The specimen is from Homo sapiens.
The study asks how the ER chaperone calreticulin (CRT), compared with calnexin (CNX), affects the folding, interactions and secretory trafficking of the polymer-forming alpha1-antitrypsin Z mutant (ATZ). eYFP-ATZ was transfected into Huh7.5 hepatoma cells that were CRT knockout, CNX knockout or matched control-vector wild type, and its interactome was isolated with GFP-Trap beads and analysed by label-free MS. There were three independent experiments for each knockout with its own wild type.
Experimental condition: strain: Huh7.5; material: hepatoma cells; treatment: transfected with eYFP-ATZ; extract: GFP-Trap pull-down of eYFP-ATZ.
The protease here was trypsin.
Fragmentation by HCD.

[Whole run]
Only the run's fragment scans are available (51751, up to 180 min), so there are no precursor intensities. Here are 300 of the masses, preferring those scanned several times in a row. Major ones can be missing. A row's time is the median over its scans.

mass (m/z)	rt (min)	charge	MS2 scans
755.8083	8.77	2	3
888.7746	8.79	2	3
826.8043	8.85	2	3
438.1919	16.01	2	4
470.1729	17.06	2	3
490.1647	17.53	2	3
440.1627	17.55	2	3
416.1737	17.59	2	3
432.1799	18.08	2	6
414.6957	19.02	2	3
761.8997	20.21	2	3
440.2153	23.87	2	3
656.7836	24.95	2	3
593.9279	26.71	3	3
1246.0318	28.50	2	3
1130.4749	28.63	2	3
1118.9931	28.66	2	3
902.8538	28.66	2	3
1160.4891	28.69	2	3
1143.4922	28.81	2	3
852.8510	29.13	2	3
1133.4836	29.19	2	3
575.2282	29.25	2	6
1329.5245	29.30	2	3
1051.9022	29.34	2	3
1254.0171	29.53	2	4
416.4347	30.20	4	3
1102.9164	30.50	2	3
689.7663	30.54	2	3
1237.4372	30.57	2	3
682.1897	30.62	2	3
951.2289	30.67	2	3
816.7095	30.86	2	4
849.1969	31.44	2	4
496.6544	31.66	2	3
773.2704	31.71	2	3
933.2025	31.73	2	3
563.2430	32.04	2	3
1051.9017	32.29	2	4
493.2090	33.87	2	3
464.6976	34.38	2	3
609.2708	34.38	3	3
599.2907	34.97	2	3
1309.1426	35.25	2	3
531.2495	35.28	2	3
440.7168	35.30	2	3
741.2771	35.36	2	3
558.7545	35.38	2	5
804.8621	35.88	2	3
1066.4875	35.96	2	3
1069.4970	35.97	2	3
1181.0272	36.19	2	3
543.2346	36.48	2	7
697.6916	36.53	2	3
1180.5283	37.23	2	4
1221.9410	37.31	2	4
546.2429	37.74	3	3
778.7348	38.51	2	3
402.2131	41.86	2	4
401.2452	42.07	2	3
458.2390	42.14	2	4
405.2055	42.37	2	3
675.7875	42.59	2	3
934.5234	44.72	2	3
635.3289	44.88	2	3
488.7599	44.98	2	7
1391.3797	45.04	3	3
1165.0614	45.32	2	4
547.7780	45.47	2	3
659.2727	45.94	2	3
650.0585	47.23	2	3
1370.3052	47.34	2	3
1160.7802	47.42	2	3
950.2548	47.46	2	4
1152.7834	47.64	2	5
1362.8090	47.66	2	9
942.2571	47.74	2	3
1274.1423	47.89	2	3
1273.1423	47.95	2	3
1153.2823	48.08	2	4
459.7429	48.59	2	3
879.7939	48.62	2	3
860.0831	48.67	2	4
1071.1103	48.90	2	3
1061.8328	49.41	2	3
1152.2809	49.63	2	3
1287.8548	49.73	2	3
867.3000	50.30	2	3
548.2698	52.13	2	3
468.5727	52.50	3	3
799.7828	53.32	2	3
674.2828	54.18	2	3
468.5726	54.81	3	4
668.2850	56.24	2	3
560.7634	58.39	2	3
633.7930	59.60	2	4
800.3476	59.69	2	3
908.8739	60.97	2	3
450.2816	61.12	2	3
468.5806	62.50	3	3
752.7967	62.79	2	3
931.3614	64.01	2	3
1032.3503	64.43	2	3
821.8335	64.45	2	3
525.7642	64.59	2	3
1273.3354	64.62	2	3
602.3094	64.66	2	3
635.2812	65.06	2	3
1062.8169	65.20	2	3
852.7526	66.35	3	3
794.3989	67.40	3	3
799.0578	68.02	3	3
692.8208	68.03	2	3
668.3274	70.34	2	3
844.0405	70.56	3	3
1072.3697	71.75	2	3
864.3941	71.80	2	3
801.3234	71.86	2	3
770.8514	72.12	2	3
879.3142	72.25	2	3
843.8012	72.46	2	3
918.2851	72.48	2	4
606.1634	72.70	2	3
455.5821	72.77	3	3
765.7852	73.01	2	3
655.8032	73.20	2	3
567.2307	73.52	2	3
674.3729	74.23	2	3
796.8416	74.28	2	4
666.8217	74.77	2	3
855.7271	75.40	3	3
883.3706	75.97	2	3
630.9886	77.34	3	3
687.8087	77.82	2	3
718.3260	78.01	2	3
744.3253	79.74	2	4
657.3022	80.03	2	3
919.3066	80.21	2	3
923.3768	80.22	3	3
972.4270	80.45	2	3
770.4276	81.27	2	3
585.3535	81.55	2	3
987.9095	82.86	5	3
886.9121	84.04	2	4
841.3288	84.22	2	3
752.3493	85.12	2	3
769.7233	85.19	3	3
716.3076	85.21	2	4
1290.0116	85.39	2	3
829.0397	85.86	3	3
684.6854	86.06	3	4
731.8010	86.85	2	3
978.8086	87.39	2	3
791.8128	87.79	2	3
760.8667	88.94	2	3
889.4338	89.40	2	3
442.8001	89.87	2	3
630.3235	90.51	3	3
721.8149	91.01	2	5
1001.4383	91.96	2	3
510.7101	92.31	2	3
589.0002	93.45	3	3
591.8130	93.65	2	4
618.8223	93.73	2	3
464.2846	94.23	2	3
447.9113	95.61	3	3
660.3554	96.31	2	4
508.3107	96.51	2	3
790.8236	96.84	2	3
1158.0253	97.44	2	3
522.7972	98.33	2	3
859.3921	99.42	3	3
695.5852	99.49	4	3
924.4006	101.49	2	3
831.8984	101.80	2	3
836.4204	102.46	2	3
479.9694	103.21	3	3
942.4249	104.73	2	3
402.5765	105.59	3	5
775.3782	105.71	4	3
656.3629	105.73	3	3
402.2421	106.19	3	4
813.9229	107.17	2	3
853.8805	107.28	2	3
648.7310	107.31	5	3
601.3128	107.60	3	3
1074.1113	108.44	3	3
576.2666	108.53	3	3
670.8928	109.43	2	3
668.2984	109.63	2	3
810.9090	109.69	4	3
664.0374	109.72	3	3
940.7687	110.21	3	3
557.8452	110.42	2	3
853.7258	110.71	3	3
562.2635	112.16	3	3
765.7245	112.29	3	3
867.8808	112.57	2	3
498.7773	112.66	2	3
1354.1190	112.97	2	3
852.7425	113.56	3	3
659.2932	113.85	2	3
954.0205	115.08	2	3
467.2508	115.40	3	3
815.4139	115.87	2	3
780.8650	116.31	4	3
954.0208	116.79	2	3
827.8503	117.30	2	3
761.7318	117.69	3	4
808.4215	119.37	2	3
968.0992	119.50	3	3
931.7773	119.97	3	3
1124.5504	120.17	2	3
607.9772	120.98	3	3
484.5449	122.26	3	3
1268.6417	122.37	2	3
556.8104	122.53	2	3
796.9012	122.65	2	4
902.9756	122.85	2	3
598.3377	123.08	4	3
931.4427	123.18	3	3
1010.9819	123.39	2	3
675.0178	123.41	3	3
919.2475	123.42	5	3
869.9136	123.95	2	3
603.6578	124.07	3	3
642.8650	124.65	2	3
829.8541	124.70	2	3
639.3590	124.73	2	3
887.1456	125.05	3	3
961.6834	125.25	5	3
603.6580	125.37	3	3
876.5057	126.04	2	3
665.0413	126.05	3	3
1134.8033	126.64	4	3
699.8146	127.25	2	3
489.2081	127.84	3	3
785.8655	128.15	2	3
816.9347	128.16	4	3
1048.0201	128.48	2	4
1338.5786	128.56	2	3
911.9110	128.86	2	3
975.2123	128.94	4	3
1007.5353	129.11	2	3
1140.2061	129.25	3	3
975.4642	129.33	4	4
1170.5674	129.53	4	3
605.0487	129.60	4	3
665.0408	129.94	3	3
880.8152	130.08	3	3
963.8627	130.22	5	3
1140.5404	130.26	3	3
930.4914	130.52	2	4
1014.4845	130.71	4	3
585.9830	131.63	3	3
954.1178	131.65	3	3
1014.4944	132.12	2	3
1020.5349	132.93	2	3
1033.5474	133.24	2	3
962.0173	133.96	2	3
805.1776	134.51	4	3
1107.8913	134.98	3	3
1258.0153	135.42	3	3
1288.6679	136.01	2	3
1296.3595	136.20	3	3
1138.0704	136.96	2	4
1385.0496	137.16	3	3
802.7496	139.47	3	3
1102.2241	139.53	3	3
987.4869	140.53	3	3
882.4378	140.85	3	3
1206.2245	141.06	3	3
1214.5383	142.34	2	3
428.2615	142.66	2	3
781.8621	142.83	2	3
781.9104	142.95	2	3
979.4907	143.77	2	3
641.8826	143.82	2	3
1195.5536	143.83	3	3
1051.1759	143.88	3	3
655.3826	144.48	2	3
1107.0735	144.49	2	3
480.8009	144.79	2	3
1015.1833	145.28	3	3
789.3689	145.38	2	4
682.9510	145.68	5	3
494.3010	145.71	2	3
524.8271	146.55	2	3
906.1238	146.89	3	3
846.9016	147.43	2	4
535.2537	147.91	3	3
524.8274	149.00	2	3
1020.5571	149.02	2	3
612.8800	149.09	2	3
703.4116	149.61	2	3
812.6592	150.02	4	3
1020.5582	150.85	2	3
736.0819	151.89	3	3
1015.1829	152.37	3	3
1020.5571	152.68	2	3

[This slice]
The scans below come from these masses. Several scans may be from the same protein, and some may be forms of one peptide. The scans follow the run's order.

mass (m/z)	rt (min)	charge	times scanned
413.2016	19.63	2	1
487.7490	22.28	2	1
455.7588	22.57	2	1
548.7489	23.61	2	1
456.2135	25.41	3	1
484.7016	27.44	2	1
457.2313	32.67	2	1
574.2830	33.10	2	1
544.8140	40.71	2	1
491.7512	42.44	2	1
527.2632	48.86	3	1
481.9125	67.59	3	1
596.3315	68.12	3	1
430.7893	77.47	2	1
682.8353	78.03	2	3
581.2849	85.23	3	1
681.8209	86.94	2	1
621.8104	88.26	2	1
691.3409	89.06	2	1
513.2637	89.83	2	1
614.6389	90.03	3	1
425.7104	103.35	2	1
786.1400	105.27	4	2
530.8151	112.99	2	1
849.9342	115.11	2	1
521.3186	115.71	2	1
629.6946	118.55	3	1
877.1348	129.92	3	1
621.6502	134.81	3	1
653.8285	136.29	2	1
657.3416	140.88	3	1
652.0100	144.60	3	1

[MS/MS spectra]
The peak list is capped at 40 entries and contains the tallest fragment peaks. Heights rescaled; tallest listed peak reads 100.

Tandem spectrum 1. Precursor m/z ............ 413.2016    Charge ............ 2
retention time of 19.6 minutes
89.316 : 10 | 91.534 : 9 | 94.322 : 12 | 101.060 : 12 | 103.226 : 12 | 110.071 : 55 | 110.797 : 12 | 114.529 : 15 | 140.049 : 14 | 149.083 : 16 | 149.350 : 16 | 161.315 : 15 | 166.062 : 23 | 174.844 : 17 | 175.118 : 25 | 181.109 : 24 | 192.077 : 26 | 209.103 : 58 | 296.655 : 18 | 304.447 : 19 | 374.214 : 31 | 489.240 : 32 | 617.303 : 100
Annotated peaks:
- y1, 175.118
- y3, 374.214
- y4, 489.240
- y5, 617.303
- b2, 209.103
- a2, 181.109
- Imm-H, 110.071
Candidate: AHQDAQR (confidence 0.95)
Source protein: Junction plakoglobin (JUP, P14923)

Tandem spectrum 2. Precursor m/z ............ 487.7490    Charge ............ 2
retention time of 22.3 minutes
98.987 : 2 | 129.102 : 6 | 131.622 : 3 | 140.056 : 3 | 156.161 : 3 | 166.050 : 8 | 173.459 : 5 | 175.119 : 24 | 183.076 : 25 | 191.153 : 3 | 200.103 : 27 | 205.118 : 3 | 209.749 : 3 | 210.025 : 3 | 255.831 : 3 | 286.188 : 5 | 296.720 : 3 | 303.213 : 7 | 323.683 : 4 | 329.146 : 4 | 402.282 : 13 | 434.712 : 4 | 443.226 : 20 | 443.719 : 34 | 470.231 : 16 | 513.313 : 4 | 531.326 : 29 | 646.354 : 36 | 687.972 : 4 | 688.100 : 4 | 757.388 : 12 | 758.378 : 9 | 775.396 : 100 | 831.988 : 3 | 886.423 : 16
Annotated peaks:
- y1, 175.119
- y2, 303.213
- y3, 402.282
- y4, 531.326
- y5, 646.354
- y5++, 323.683
- y6, 775.396
- b2, 200.103
- b3, 329.146
- y2-NH3, 286.188
- y4-H2O, 513.313
- y6-H2O, 757.388
- y7-NH3, 886.423
- y7-H2O++, 443.226
- y7-NH3++, 443.719
- b2-NH3, 183.076
Candidate: AQEDEVKR (confidence 0.99)
Source protein: Sec1 family domain-containing protein 1 (SCFD1, Q8WVM8)

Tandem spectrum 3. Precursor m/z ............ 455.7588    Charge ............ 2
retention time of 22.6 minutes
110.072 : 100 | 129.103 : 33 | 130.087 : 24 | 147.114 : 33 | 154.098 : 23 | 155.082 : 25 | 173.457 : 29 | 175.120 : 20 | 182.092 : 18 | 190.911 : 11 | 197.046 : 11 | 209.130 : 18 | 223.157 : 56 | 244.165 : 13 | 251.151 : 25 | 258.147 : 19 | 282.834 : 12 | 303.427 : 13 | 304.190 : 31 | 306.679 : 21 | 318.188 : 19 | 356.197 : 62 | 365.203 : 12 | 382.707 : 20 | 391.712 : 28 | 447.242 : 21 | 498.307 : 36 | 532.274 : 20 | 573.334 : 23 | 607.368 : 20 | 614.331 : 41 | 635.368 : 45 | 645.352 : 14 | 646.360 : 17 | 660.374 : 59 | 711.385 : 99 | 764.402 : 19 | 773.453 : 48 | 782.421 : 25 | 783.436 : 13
Annotated peaks:
- y1, 147.114
- y4, 532.274
- y5, 645.352
- y6, 782.421
- y6++, 391.712
- b5, 635.368
- b5++, 318.188
- b6, 764.402
- b6++, 382.707
- y1-H2O, 129.103
- y1-NH3, 130.087
- y2-H2O, 258.147
- a5, 607.368
- parent-NH3++, 447.242
- Imm-H, 110.072
Candidate: KHLQQEK (confidence 0.75)
Source protein: Outer dense fiber protein 2 (ODF2, Q5BJF6), if the peptide is right

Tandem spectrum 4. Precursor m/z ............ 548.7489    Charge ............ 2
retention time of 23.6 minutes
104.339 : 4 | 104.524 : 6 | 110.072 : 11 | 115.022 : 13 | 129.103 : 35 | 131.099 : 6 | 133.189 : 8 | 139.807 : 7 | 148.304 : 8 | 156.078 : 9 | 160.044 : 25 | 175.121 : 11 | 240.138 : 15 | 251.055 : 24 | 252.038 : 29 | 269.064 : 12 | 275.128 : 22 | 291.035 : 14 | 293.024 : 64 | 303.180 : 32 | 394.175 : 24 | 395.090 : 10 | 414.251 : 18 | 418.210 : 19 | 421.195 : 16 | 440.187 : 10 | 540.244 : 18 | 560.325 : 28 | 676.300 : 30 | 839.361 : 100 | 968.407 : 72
Annotated peaks:
- y1, 175.121
- y3, 303.180
- y4, 418.210
- y6, 676.300
- y7, 839.361
- y8, 968.407
- b2-H2O, 240.138
- parent-NH3++, 540.244
Candidate: KEYEEDGAR (confidence 0.99)
Source protein: Alpha-centractin (ACTR1A, P61163)

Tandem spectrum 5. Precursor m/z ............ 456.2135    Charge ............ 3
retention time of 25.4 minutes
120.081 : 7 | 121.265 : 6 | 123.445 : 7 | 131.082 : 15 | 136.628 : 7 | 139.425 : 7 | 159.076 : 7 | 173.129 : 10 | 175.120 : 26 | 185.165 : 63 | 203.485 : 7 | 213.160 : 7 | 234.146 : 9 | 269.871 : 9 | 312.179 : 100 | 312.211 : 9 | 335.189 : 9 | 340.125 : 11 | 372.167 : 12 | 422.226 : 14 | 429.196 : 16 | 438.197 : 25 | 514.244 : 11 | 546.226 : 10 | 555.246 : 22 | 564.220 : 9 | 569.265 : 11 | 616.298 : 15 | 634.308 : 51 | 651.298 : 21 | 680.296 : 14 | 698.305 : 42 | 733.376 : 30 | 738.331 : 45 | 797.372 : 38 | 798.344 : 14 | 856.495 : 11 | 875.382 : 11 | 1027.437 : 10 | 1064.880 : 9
Annotated peaks:
- y1, 175.120
- y2, 312.179
- y4, 514.244
- y5, 651.298
- y6, 738.331
- y7, 875.382
- y7++, 438.197
- y9++, 555.246
- b2, 159.076
- y7-H2O++, 429.196
- a2, 131.082
- internal-HSD, 340.125
- internal-SFH, 372.167
- Imm-F, 120.081
Candidate: GTVSFHSHSDHR (confidence 0.99)
Source protein: Cold shock domain-containing protein E1 (CSDE1, O75534)
Likely interfering peptide: IVEM(ox)STSK (2+, m/z 455.73): b2 213.160, y2 234.146, y4 422.226, y5 569.265, y6 698.305, y7 797.372

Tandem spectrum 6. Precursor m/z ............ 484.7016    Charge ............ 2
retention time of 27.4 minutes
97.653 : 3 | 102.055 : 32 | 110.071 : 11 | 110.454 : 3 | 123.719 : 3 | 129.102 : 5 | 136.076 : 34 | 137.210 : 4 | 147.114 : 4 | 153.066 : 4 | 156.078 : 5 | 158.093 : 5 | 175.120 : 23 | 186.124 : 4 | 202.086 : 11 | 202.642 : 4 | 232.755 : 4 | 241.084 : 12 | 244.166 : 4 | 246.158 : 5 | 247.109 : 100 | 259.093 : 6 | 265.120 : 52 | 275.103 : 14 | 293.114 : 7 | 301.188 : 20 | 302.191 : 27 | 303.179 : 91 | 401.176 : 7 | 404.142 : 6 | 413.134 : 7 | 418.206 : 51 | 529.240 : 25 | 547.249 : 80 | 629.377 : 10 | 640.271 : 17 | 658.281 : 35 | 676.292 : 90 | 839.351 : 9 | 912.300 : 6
Against scan 4, this peptide measures about 128.09 Da lighter. Recurring here: that scan's y1, y3, y4, y6 and y7.
Annotated peaks:
- y1, 175.120
- y2, 246.158
- y3, 303.179
- y4, 418.206
- y5, 547.249
- y6, 676.292
- y7, 839.351
- b2, 293.114
- y1-NH3, 158.093
- y4-NH3, 401.176
- y5-H2O, 529.240
- y6-H2O, 658.281
- b2-H2O, 275.103
- a1, 102.055
- a2, 265.120
- internal-EE-H2O, 241.084
- internal-EE, 259.093
- Imm-Y, 136.076
Candidate: EYEEDGAR (confidence 0.99)
Source protein: Alpha-centractin (ACTR1A, P61163)

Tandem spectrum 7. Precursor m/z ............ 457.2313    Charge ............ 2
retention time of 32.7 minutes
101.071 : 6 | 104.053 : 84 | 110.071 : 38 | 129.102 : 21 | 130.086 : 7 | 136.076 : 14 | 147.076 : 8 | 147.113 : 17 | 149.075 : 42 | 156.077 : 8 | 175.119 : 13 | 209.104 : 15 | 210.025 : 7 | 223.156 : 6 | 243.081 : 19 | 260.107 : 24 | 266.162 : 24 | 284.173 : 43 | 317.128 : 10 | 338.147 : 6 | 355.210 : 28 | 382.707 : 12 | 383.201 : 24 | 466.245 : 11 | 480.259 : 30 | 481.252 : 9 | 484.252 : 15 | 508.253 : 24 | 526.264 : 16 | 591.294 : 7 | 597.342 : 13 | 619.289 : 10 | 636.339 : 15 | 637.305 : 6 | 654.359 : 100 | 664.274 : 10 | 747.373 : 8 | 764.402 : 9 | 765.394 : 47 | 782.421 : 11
Annotated peaks:
- y1, 147.113
- y2, 284.173
- y3, 355.210
- y4, 484.252
- y5, 597.342
- y6, 654.359
- y7, 782.421
- b2, 260.107
- b3, 317.128
- y1-H2O, 129.102
- y1-NH3, 130.086
- y2-H2O, 266.162
- y4-H2O, 466.245
- y7-H2O, 764.402
- y7-NH3, 765.394
- y7-H2O++, 382.707
- y7-NH3++, 383.201
- b2-NH3, 243.081
- internal-AH, 209.104
- internal-EAH, 338.147
- Imm-Q, 101.071
- Imm-M, 104.053
- Imm-H, 110.071
Candidate: MQGLEAHK (confidence 0.99)
Source protein: Tricarboxylate transport protein, mitochondrial (SLC25A1, P53007)

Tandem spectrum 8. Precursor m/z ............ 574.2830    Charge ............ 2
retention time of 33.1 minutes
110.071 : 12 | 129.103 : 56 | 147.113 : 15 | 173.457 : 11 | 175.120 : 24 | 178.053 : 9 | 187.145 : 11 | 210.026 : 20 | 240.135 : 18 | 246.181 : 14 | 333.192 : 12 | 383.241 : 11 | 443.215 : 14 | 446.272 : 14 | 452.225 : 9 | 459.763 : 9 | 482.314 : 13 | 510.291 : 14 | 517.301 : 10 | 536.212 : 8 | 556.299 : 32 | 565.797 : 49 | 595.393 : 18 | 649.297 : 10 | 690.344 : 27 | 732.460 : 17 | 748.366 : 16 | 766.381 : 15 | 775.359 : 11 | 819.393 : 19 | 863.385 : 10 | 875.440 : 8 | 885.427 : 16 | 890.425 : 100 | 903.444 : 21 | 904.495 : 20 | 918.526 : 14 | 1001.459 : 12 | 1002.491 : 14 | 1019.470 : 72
Annotated peaks:
- y1, 175.120
- y3, 333.192
- y4, 446.272
- y6, 690.344
- y7, 819.393
- y8, 890.425
- y9, 1019.470
- y9-H2O, 1001.459
- b2-H2O, 240.135
Candidate: KEAEDELSAR (confidence 0.99)
Source protein: Lon protease homolog, mitochondrial (LONP1, P36776)

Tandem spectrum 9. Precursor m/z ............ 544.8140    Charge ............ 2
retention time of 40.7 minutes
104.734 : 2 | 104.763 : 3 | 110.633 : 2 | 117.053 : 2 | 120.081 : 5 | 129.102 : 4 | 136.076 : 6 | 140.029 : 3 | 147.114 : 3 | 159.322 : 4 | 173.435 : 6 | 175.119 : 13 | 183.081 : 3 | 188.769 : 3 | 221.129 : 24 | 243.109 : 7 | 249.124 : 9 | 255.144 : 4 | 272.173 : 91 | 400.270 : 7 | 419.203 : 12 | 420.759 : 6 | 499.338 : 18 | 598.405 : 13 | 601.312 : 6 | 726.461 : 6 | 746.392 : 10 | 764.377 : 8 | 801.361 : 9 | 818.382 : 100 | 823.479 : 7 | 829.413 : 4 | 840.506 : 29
Annotated peaks:
- y1, 175.119
- y2, 272.173
- y3, 400.270
- y4, 499.338
- y5, 598.405
- y6, 726.461
- y7, 840.506
- y7++, 420.759
- b2, 249.124
- y2-NH3, 255.144
- y7-NH3, 823.479
- a2, 221.129
- internal-NQ, 243.109
- Imm-F, 120.081
Candidate: TFNQVVKPR (confidence 0.99)
Source protein: G-patch domain and KOW motifs-containing protein (GPKOW, Q92917)

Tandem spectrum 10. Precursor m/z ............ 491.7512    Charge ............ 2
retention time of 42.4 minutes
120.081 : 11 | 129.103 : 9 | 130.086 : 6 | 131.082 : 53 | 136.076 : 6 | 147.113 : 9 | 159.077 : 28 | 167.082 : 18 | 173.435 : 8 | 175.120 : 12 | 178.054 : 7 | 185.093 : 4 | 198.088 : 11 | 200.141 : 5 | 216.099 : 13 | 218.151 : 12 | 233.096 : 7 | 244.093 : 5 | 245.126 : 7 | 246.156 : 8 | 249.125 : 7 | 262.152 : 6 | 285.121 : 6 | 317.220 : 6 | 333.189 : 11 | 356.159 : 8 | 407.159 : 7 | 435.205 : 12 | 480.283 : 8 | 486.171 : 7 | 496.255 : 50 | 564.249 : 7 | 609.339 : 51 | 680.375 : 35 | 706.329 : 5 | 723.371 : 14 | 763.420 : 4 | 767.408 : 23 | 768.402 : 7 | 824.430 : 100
Annotated peaks:
- y1, 175.120
- y2, 262.152
- y3, 333.189
- y4, 496.255
- y5, 609.339
- y6, 680.375
- y7, 767.408
- y8, 824.430
- b2, 159.077
- b3, 216.099
- y2-NH3, 245.126
- b3-H2O, 198.088
- b4-H2O, 285.121
- b5-H2O, 356.159
- a2, 131.082
- Imm-Y, 136.076
Candidate: SAGSALYASR (confidence 0.99)
Source protein: Mannose-1-phosphate guanylyltransferase regulatory subunit alpha (GMPPA, Q96IJ6)

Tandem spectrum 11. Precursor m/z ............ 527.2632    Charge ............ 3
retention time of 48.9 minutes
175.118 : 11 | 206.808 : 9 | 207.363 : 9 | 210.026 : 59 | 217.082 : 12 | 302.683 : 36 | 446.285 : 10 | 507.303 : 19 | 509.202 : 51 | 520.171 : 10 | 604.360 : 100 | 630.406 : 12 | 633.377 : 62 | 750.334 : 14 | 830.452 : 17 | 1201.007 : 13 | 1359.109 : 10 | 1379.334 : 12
Annotated peaks:
- y1, 175.118
- y4, 507.303
- y5, 604.360
- y5++, 302.683
- y7, 830.452
- b2, 217.082
- b6, 750.334
Candidate: TDFKEEPEPGFKR (confidence 0.90)
Source protein: Glutamine--tRNA ligase (QARS1, P47897)

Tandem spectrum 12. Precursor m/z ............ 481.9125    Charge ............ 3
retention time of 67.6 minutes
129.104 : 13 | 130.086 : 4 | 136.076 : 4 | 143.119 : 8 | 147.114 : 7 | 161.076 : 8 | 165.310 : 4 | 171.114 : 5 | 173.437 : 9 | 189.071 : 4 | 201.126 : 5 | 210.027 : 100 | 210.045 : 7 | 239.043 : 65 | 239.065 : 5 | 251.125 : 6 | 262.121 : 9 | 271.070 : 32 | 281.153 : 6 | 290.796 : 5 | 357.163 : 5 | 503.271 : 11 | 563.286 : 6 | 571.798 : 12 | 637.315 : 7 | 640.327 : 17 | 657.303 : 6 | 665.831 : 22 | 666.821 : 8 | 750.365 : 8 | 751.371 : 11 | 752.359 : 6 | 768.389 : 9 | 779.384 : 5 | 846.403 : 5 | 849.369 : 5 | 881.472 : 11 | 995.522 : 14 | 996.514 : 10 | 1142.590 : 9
Annotated peaks:
- y1, 147.114
- y3, 503.271
- y4, 640.327
- y5, 768.389
- y6, 881.472
- y7, 995.522
- y8, 1142.590
- y8++, 571.798
- y9++, 637.315
- y10++, 665.831
- b2, 171.114
- y1-H2O, 129.104
- y1-NH3, 130.086
- y5-NH3, 751.371
- y8-NH3++, 563.286
- a2, 143.119
Candidate: LGMFNIQHC(cam)K(cr)K (confidence 0.90)
Source protein: Alpha-1-antitrypsin (SERPINA1, P01009)

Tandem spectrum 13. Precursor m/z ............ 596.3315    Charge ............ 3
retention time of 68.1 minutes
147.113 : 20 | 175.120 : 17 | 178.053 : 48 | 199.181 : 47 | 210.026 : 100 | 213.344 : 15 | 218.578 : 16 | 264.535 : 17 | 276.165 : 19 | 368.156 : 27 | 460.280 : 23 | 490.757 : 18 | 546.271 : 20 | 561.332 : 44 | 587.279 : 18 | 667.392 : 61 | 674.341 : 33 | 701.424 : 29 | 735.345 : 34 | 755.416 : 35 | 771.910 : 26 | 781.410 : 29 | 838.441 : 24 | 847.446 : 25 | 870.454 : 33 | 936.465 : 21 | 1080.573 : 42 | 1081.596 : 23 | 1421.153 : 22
Annotated peaks: nothing assigned
Candidate: unidentified

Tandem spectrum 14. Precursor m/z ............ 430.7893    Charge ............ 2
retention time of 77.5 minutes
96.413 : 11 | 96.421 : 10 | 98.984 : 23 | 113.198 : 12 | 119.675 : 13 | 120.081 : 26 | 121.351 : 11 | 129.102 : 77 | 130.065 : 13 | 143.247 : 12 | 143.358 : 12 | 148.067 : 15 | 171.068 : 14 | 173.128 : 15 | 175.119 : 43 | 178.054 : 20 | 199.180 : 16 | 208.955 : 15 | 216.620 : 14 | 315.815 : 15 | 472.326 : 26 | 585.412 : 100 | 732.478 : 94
Annotated peaks:
- y1, 175.119
- y4, 472.326
- y5, 585.412
- y6, 732.478
- Imm-F, 120.081
Candidate: KFLALLR (confidence 0.99)
Source protein: Vesicle-fusing ATPase (NSF, P46459)

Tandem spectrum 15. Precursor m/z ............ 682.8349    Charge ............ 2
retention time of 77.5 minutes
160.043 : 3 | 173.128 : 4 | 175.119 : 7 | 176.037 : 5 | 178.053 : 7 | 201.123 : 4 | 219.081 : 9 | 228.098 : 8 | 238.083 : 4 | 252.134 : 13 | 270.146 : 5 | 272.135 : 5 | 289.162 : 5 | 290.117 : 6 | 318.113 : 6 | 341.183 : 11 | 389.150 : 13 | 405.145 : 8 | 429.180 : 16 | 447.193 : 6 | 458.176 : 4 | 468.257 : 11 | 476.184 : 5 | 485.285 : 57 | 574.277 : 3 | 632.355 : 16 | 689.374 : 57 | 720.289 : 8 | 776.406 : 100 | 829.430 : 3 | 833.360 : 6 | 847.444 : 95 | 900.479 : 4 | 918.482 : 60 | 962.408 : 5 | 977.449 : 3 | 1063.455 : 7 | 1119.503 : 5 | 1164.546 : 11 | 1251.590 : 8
Annotated peaks: nothing assigned
Candidate: unknown

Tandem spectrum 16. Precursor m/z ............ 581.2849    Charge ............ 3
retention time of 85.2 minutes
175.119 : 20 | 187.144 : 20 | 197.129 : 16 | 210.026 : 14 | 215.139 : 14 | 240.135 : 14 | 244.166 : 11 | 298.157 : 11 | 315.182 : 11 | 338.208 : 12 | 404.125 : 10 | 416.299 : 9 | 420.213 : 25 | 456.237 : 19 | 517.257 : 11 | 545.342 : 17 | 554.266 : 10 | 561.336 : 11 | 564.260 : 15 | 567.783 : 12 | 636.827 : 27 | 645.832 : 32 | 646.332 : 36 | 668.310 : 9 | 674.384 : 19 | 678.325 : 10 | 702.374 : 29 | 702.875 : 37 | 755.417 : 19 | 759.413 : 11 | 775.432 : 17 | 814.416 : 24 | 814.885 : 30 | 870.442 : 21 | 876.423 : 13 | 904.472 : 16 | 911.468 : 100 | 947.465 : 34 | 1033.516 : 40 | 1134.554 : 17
Annotated peaks:
- y2, 244.166
- y7, 814.416
- y8, 911.468
- y8++, 456.237
- y14++, 814.885
- internal-GC(cam)GE, 404.125
- internal-PPMID, 554.266
- internal-PPMIDN, 668.310
Candidate: IGC(cam)GEWKPPMIDNPK (confidence 0.90)
Source protein: Calmegin (CLGN, O14967)

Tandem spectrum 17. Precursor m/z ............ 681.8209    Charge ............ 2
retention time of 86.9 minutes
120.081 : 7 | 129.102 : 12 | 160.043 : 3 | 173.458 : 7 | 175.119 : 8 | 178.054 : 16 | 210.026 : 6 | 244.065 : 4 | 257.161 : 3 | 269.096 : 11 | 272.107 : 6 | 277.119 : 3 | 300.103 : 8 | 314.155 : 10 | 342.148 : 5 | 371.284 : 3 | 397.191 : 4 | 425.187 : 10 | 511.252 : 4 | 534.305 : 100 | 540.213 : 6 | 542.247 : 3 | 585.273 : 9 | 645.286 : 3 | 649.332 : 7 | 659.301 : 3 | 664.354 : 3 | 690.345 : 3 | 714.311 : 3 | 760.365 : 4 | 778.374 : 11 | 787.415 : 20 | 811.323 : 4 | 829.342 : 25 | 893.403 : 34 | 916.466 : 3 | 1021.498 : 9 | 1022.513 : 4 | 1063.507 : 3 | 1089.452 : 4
Annotated peaks: nothing assigned
Candidate: unassigned

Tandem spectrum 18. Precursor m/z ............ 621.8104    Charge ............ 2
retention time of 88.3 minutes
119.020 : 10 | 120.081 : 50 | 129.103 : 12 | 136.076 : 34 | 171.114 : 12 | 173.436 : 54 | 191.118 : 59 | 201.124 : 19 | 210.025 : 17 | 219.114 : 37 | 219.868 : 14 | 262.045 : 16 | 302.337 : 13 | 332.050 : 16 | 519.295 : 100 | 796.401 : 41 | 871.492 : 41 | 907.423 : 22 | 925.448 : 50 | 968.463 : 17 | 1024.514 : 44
Annotated peaks:
- y4, 519.295
- y6, 796.401
- y7, 925.448
- y8, 1024.514
- b2, 219.114
- y1-H2O, 129.103
- a2, 191.118
- Imm-F, 120.081
- Imm-Y, 136.076
Candidate: AFVENYPQFK (confidence 0.90)
Source protein: Vacuolar protein sorting-associated protein 45 (VPS45, Q9NRW7)

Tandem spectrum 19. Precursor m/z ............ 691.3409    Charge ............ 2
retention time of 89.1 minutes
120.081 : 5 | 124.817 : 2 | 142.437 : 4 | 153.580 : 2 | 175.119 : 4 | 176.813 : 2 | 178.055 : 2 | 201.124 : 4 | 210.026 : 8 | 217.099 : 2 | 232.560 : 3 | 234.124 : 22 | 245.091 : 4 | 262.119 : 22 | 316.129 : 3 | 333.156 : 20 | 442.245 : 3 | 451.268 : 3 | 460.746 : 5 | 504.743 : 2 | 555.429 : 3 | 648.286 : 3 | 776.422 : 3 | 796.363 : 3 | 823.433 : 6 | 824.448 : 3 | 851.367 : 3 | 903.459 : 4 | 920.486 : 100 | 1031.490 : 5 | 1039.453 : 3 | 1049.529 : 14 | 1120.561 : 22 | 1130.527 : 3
Annotated peaks:
- y1, 175.119
- y3, 451.268
- y7, 823.433
- y8, 920.486
- y8++, 460.746
- y9, 1049.529
- y10, 1120.561
- b2, 262.119
- b3, 333.156
- y8-NH3, 903.459
- b2-NH3, 245.091
- b3-NH3, 316.129
- a2, 234.124
- Imm-F, 120.081
Candidate: NFAEPGSEVYLR (confidence 0.99)
Source protein: Glycogen debranching enzyme (AGL, P35573)

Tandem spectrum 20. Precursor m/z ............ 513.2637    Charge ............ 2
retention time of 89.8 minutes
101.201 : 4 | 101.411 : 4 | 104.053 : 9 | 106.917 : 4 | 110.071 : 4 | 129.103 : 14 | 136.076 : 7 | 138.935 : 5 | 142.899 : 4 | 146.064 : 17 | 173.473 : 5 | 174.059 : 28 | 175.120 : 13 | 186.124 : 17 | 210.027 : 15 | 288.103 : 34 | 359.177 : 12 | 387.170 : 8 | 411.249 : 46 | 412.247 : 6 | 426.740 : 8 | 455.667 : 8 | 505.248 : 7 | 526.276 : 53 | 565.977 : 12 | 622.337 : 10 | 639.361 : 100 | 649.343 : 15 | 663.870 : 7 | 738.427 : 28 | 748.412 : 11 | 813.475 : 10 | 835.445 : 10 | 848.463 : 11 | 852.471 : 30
Annotated peaks:
- y1, 175.120
- y3, 411.249
- y4, 526.276
- y5, 639.361
- y6, 738.427
- y7, 852.471
- y7++, 426.740
- b1, 174.059
- b2, 288.103
- b3, 387.170
- y5-NH3, 622.337
- y7-NH3, 835.445
- a1, 146.064
- a3, 359.177
- Imm-M, 104.053
- Imm-H, 110.071
Candidate: (ac)-MNVIDHVR (confidence 0.99)
Source protein: Anaphase-promoting complex subunit 7 (ANAPC7, Q9UJX3)

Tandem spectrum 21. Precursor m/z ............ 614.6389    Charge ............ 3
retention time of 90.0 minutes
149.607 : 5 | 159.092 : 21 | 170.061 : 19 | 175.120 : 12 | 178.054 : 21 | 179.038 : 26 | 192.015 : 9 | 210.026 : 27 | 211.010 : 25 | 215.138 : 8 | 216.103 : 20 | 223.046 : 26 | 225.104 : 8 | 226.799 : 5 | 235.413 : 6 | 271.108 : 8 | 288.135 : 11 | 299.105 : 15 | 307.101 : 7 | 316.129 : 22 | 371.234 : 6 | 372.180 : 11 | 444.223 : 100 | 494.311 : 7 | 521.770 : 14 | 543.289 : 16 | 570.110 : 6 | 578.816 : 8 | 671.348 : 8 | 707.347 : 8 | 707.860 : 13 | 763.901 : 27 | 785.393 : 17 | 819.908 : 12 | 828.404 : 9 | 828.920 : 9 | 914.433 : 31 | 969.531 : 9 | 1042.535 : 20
Annotated peaks:
- y1, 175.120
- y4, 444.223
- y5, 543.289
- y6, 671.348
- y7, 785.393
- y8, 914.433
- y9, 1042.535
- y9++, 521.770
- y12++, 707.347
- y13++, 763.901
- y14++, 828.404
- b2, 316.129
- y14-NH3++, 819.908
- a2, 288.135
- internal-EIE, 372.180
- Imm-W, 159.092
Candidate: WEIEELKENQVPGDR (confidence 0.99)
Source protein: Calmegin (CLGN, O14967)

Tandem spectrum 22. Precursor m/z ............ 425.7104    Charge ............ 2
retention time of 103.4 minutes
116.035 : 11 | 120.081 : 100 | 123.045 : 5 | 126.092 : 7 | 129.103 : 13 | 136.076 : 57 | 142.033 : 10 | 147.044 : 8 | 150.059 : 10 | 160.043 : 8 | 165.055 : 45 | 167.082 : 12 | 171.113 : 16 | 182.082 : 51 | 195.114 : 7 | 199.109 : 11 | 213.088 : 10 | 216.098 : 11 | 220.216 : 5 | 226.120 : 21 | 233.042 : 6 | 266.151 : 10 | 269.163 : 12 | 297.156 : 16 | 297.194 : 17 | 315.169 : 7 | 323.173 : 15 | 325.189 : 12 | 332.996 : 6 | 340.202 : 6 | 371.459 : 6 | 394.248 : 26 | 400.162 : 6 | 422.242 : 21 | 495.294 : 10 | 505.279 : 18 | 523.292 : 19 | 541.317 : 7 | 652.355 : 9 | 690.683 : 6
Annotated peaks: nothing assigned
Candidate: no reliable match

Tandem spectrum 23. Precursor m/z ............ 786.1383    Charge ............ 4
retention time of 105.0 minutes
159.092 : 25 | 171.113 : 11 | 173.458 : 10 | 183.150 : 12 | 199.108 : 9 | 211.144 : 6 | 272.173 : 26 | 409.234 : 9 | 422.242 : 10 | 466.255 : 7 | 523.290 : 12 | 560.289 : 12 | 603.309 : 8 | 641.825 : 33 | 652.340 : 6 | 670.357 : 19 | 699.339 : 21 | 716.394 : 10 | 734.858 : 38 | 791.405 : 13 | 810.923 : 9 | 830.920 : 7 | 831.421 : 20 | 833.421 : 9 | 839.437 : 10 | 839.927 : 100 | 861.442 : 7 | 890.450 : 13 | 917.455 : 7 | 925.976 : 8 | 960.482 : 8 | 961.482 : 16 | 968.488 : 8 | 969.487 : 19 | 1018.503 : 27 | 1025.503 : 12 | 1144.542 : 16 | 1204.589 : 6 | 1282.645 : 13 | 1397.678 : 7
Annotated peaks:
- y16++, 968.488
- b2, 171.113
- b13++, 603.309
- b17++, 839.927
- b17+++, 560.289
- b18++, 890.450
- b19++, 925.976
- b20++, 961.482
- b21++, 1018.503
- b17-H2O++, 830.920
- b17-NH3++, 831.421
- b19-NH3++, 917.455
- Imm-W, 159.092
Candidate: AVSRVGSHPEGGASWLSTAANFLSRSFYW via the M+1 peak (confidence 0.90)
Source protein: Armadillo repeat-containing protein 1 (ARMC1, Q9NVT9)

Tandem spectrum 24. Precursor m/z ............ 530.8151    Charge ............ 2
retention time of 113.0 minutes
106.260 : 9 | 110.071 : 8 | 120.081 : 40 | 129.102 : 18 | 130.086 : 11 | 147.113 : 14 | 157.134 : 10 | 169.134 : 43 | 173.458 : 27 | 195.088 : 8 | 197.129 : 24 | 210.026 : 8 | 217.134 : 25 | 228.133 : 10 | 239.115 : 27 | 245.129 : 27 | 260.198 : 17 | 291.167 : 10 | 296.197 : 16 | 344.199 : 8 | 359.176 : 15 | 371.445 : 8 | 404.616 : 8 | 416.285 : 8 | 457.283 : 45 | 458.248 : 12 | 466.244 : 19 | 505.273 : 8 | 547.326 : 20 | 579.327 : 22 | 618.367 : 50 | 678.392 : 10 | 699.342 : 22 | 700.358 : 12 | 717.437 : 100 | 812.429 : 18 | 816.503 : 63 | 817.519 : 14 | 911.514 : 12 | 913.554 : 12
Annotated peaks:
- y1, 147.113
- y2, 260.198
- y4, 416.285
- y5, 547.326
- y6, 618.367
- y7, 717.437
- y8, 816.503
- y9, 913.554
- y9++, 457.283
- b2, 245.129
- b3, 344.199
- y1-H2O, 129.102
- y1-NH3, 130.086
- a2, 217.134
- internal-PV-CO, 169.134
- internal-PV, 197.129
- internal-PVV, 296.197
- internal-VAMG, 359.176
- Imm-F, 120.081
Candidate: FPVVAMGVLK (confidence 0.99)
Source protein: Negative elongation factor C/D (NELFCD, Q8IXH7)

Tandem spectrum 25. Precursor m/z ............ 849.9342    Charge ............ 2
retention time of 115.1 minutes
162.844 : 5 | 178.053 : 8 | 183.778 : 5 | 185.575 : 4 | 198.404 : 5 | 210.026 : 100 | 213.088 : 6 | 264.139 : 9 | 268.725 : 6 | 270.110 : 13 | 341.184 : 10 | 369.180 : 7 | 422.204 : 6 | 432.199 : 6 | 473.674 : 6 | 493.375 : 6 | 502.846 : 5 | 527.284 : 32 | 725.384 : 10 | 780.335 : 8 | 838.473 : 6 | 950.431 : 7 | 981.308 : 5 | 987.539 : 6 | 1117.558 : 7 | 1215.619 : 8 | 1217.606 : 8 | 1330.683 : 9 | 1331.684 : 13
Annotated peaks:
- y5, 527.284
- y7, 725.384
- y8, 838.473
- y11, 1217.606
- y12, 1330.683
- b2, 213.088
- b3, 270.110
- b4, 369.180
- a4, 341.184
- y12 M+1, 1331.684
Candidate: DPGVITYDLPTPPGEK (confidence 0.90)
Source protein: Valine--tRNA ligase (VARS1, P26640)

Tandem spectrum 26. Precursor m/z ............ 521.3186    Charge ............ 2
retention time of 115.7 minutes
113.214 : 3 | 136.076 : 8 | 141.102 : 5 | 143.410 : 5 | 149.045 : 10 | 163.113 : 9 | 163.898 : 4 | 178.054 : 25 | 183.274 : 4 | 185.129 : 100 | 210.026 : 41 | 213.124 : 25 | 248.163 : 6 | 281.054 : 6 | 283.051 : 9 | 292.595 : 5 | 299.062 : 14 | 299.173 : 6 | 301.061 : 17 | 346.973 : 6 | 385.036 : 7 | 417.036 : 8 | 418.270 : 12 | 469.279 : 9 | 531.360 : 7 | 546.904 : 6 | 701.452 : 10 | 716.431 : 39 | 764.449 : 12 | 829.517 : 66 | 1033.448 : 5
Annotated peaks: nothing assigned
Candidate: none found

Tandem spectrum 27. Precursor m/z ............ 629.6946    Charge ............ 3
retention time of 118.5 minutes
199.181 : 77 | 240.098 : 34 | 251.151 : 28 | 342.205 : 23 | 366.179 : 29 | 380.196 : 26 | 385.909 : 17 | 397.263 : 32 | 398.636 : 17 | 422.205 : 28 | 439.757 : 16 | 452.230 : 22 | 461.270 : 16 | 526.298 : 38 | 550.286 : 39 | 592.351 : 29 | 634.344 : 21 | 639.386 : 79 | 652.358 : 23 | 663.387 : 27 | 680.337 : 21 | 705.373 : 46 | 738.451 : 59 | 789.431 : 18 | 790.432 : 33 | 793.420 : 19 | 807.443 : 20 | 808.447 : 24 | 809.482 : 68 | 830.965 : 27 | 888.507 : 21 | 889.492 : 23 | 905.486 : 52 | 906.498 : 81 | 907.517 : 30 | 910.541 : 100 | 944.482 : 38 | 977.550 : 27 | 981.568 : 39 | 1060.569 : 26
Annotated peaks:
- y3, 397.263
- y4, 526.298
- y5, 639.386
- y6, 738.451
- y7, 809.482
- y8, 910.541
- y9, 981.568
- y15++, 830.965
- b3, 342.205
- b5, 592.351
- b7, 807.443
- b8, 906.498
- b9, 977.550
- b7-H2O, 789.431
- b8-H2O, 888.507
- b8-NH3, 889.492
- b10-H2O, 1060.569
- a2, 199.181
- internal-LH, 251.151
- internal-DLH, 366.179
- internal-LEH, 380.196
- internal-HTNV, 452.230
Candidate: LIDLHTNVATAVLEHIK (confidence 0.99)
Source protein: Sec1 family domain-containing protein 1 (SCFD1, Q8WVM8)

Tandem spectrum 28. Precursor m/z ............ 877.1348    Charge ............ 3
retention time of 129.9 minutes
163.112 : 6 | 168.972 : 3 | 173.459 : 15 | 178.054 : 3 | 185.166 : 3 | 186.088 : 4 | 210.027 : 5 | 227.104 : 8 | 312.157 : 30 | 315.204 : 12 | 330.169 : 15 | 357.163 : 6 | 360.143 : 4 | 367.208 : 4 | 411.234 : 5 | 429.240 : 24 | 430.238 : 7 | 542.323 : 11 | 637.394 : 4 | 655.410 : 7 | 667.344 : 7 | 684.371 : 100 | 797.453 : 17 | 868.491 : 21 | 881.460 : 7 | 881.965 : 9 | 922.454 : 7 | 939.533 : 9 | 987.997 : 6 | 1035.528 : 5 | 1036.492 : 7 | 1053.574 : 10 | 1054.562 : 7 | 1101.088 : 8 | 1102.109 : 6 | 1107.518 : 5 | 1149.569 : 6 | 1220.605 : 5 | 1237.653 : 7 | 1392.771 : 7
Annotated peaks:
- y3, 315.204
- y7, 684.371
- y8, 797.453
- y9, 868.491
- y10, 939.533
- y11, 1053.574
- y14, 1392.771
- y18++, 987.997
- b3, 330.169
- b4, 429.240
- b5, 542.323
- b6, 655.410
- b10, 1237.653
- b15++, 881.460
- b20++, 1101.088
- y7-NH3, 667.344
- y19-H2O++, 1035.528
- b3-H2O, 312.157
- b4-H2O, 411.234
- b6-H2O, 637.394
- b10-NH3, 1220.605
- internal-NA, 186.088
- internal-PE, 227.104
- internal-C(cam)K(cr), 357.163
- b15++ M+1, 881.965
Candidate: DTIVLLC(cam)K(cr)PEPELNAAIPSANPAK (confidence 0.85)
Source protein: Programmed cell death 6-interacting protein (PDCD6IP, Q8WUM4)

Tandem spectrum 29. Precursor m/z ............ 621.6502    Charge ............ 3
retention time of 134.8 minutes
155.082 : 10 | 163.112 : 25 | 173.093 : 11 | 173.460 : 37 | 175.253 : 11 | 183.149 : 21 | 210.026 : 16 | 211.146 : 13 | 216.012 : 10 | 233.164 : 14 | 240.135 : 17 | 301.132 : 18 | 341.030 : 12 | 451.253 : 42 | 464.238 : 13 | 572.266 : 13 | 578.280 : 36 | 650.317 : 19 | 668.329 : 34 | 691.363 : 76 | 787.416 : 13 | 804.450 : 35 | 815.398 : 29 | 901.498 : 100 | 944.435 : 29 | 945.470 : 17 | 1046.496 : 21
Annotated peaks:
- y3, 464.238
- y4, 578.280
- y5, 691.363
- y6, 804.450
- y7, 901.498
- y7++, 451.253
- y6-NH3, 787.416
- b6-H2O, 668.329
- b7-H2O, 815.398
- b8-H2O, 944.435
- a2, 173.093
- internal-PL-CO, 183.149
- internal-PL, 211.146
- internal-NW, 301.132
Candidate: EAVEKEFEPLLNWMK (confidence 0.90)
Source protein: Endoplasmin (HSP90B1, P14625)

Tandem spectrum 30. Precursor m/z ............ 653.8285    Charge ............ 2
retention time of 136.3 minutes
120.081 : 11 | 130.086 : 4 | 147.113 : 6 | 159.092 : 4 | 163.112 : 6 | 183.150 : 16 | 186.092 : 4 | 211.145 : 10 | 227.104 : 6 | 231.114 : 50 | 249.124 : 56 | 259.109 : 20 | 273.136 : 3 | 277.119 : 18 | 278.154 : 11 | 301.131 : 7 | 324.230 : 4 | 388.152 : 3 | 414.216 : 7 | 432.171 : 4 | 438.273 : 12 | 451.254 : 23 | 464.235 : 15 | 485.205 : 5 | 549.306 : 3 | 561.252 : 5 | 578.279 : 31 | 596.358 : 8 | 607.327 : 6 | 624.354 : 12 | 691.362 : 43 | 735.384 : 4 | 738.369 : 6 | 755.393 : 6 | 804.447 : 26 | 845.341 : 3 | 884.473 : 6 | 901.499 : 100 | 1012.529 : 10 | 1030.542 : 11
Against scan 29, the neutral mass is about 556.29 Da lighter. The peaks in common include that scan's y3, y4, y5, y6, y7 and y7++.
Annotated peaks:
- y1, 147.113
- y2, 278.154
- y3, 464.235
- y4, 578.279
- y5, 691.362
- y6, 804.447
- y7, 901.499
- y7++, 451.254
- y8, 1030.542
- b2, 277.119
- y1-NH3, 130.086
- y4-NH3, 561.252
- y7-NH3, 884.473
- y8-H2O, 1012.529
- b2-H2O, 259.109
- b3-H2O, 388.152
- b4-H2O, 485.205
- a2, 249.124
- internal-PL-CO, 183.150
- internal-PL, 211.145
- internal-EP, 227.104
- internal-NW-CO, 273.136
- internal-NW, 301.131
- internal-PLL, 324.230
- internal-LNW, 414.216
- internal-NWM, 432.171
- internal-PLLN, 438.273
- internal-PLLNW, 624.354
- internal-PLLNWM, 755.393
- Imm-F, 120.081
- Imm-W, 159.092
Candidate: EFEPLLNWMK (confidence 0.99)
Source protein: Endoplasmin (HSP90B1, P14625)

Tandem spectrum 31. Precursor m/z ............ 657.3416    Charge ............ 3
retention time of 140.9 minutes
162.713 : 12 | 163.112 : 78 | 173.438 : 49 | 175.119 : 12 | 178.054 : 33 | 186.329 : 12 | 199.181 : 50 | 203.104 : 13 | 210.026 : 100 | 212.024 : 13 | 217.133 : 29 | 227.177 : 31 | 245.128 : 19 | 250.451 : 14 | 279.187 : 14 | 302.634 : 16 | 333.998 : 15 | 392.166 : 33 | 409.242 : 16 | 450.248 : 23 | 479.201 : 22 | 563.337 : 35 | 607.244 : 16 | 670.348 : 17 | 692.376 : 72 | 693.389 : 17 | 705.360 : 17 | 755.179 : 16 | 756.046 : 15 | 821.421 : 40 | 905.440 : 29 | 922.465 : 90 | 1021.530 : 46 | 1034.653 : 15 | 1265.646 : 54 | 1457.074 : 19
Annotated peaks:
- y1, 175.119
- y3, 450.248
- y4, 563.337
- y5, 692.376
- y6, 821.421
- y7, 922.465
- y8, 1021.530
- y10, 1265.646
- b2, 227.177
- b6, 705.360
- y7-NH3, 905.440
- a2, 199.181
- internal-PF-CO, 217.133
- internal-PF, 245.128
- internal-PFM(ox), 392.166
Candidate: LLSPFM(ox)PFVTEELFQR (confidence 0.99)
Source protein: Valine--tRNA ligase (VARS1, P26640)

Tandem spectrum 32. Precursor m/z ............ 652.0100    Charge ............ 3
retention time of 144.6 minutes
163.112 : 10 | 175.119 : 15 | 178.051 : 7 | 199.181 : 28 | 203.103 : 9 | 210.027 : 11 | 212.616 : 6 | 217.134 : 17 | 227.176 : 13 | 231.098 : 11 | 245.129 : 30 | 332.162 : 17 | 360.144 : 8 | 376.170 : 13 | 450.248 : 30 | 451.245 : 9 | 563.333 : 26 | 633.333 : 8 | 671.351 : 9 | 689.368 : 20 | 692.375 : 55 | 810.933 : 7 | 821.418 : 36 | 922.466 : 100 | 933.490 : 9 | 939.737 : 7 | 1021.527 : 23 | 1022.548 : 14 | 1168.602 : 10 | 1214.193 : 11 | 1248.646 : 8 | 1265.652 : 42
Relative to scan 31, this peptide measures about 15.99 Da lighter. The peaks in common include scan 31's y1, y3, y4, y5, y6, y7, y8 and y10. Moved by the same mass: scan 31's b6 to 689.368.
Annotated peaks:
- y1, 175.119
- y3, 450.248
- y4, 563.333
- y5, 692.375
- y6, 821.418
- y7, 922.466
- y8, 1021.527
- y9, 1168.602
- y10, 1265.652
- y10++, 633.333
- b2, 227.176
- b6, 689.368
- b8, 933.490
- y10-NH3, 1248.646
- b6-H2O, 671.351
- a2, 199.181
- internal-TE-CO, 203.103
- internal-PF-CO, 217.134
- internal-TE, 231.098
- internal-PF, 245.129
- internal-SPF, 332.162
- internal-TEE, 360.144
- internal-PFM, 376.170
Candidate: LLSPFMPFVTEELFQR (confidence 0.99)
Source protein: Valine--tRNA ligase (VARS1, P26640)

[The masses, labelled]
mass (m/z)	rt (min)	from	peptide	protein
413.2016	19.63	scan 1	AHQDAQR	JUP
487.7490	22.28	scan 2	AQEDEVKR	SCFD1
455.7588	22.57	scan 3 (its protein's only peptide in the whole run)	KHLQQEK (uncertain)	ODF2, if the peptide is right (rests on one peptide)
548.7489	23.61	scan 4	KEYEEDGAR	ACTR1A
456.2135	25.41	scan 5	GTVSFHSHSDHR	CSDE1
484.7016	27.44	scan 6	EYEEDGAR	ACTR1A
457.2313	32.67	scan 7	MQGLEAHK	SLC25A1
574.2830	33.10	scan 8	KEAEDELSAR	LONP1
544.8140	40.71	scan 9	TFNQVVKPR	GPKOW
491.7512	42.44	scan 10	SAGSALYASR	GMPPA
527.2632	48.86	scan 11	TDFKEEPEPGFKR	QARS1
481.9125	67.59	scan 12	LGMFNIQHC(cam)K(cr)K	SERPINA1
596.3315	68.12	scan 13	unlabelled	-
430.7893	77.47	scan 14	KFLALLR	NSF
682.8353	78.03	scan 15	unlabelled	-
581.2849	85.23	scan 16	IGC(cam)GEWKPPMIDNPK	CLGN
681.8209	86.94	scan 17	unlabelled	-
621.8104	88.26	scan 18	AFVENYPQFK	VPS45
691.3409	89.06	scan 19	NFAEPGSEVYLR	AGL
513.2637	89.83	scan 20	(ac)-MNVIDHVR	ANAPC7
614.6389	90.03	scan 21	WEIEELKENQVPGDR	CLGN
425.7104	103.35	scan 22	unlabelled	-
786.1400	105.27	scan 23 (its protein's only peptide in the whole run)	AVSRVGSHPEGGASWLSTAANFLSRSFYW via the M+1 peak	ARMC1 (rests on one peptide)
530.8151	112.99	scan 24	FPVVAMGVLK	NELFCD
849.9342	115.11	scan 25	DPGVITYDLPTPPGEK	VARS1
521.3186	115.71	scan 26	unlabelled	-
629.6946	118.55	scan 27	LIDLHTNVATAVLEHIK	SCFD1
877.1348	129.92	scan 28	DTIVLLC(cam)K(cr)PEPELNAAIPSANPAK	PDCD6IP
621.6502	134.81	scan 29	EAVEKEFEPLLNWMK	HSP90B1
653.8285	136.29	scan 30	EFEPLLNWMK	HSP90B1
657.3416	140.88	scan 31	LLSPFM(ox)PFVTEELFQR	VARS1
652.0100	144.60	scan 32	LLSPFMPFVTEELFQR	VARS1

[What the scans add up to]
- Scans 2 and 27: 2 peptides of Sec1 family domain-containing protein 1 (SCFD1, Q8WVM8). These scans cover residues 350-357 and 398-414 of its 642 residues.
- Scans 4 and 6: 2 peptides of Alpha-centractin (ACTR1A, P61163). These scans cover residues 361-369 of its 376 residues.
- Scans 16 and 21: 2 peptides of Calmegin (CLGN, O14967). These scans cover residues 95-109 and 353-367 of its 610 residues.
- Scans 25, 31 and 32: 2 peptides of Valine--tRNA ligase (VARS1, P26640). These scans cover residues 274-289 and 1059-1074 of its 1264 residues.
- Scans 29 and 30: 2 peptides of Endoplasmin (HSP90B1, P14625). These scans cover residues 609-623 of its 803 residues.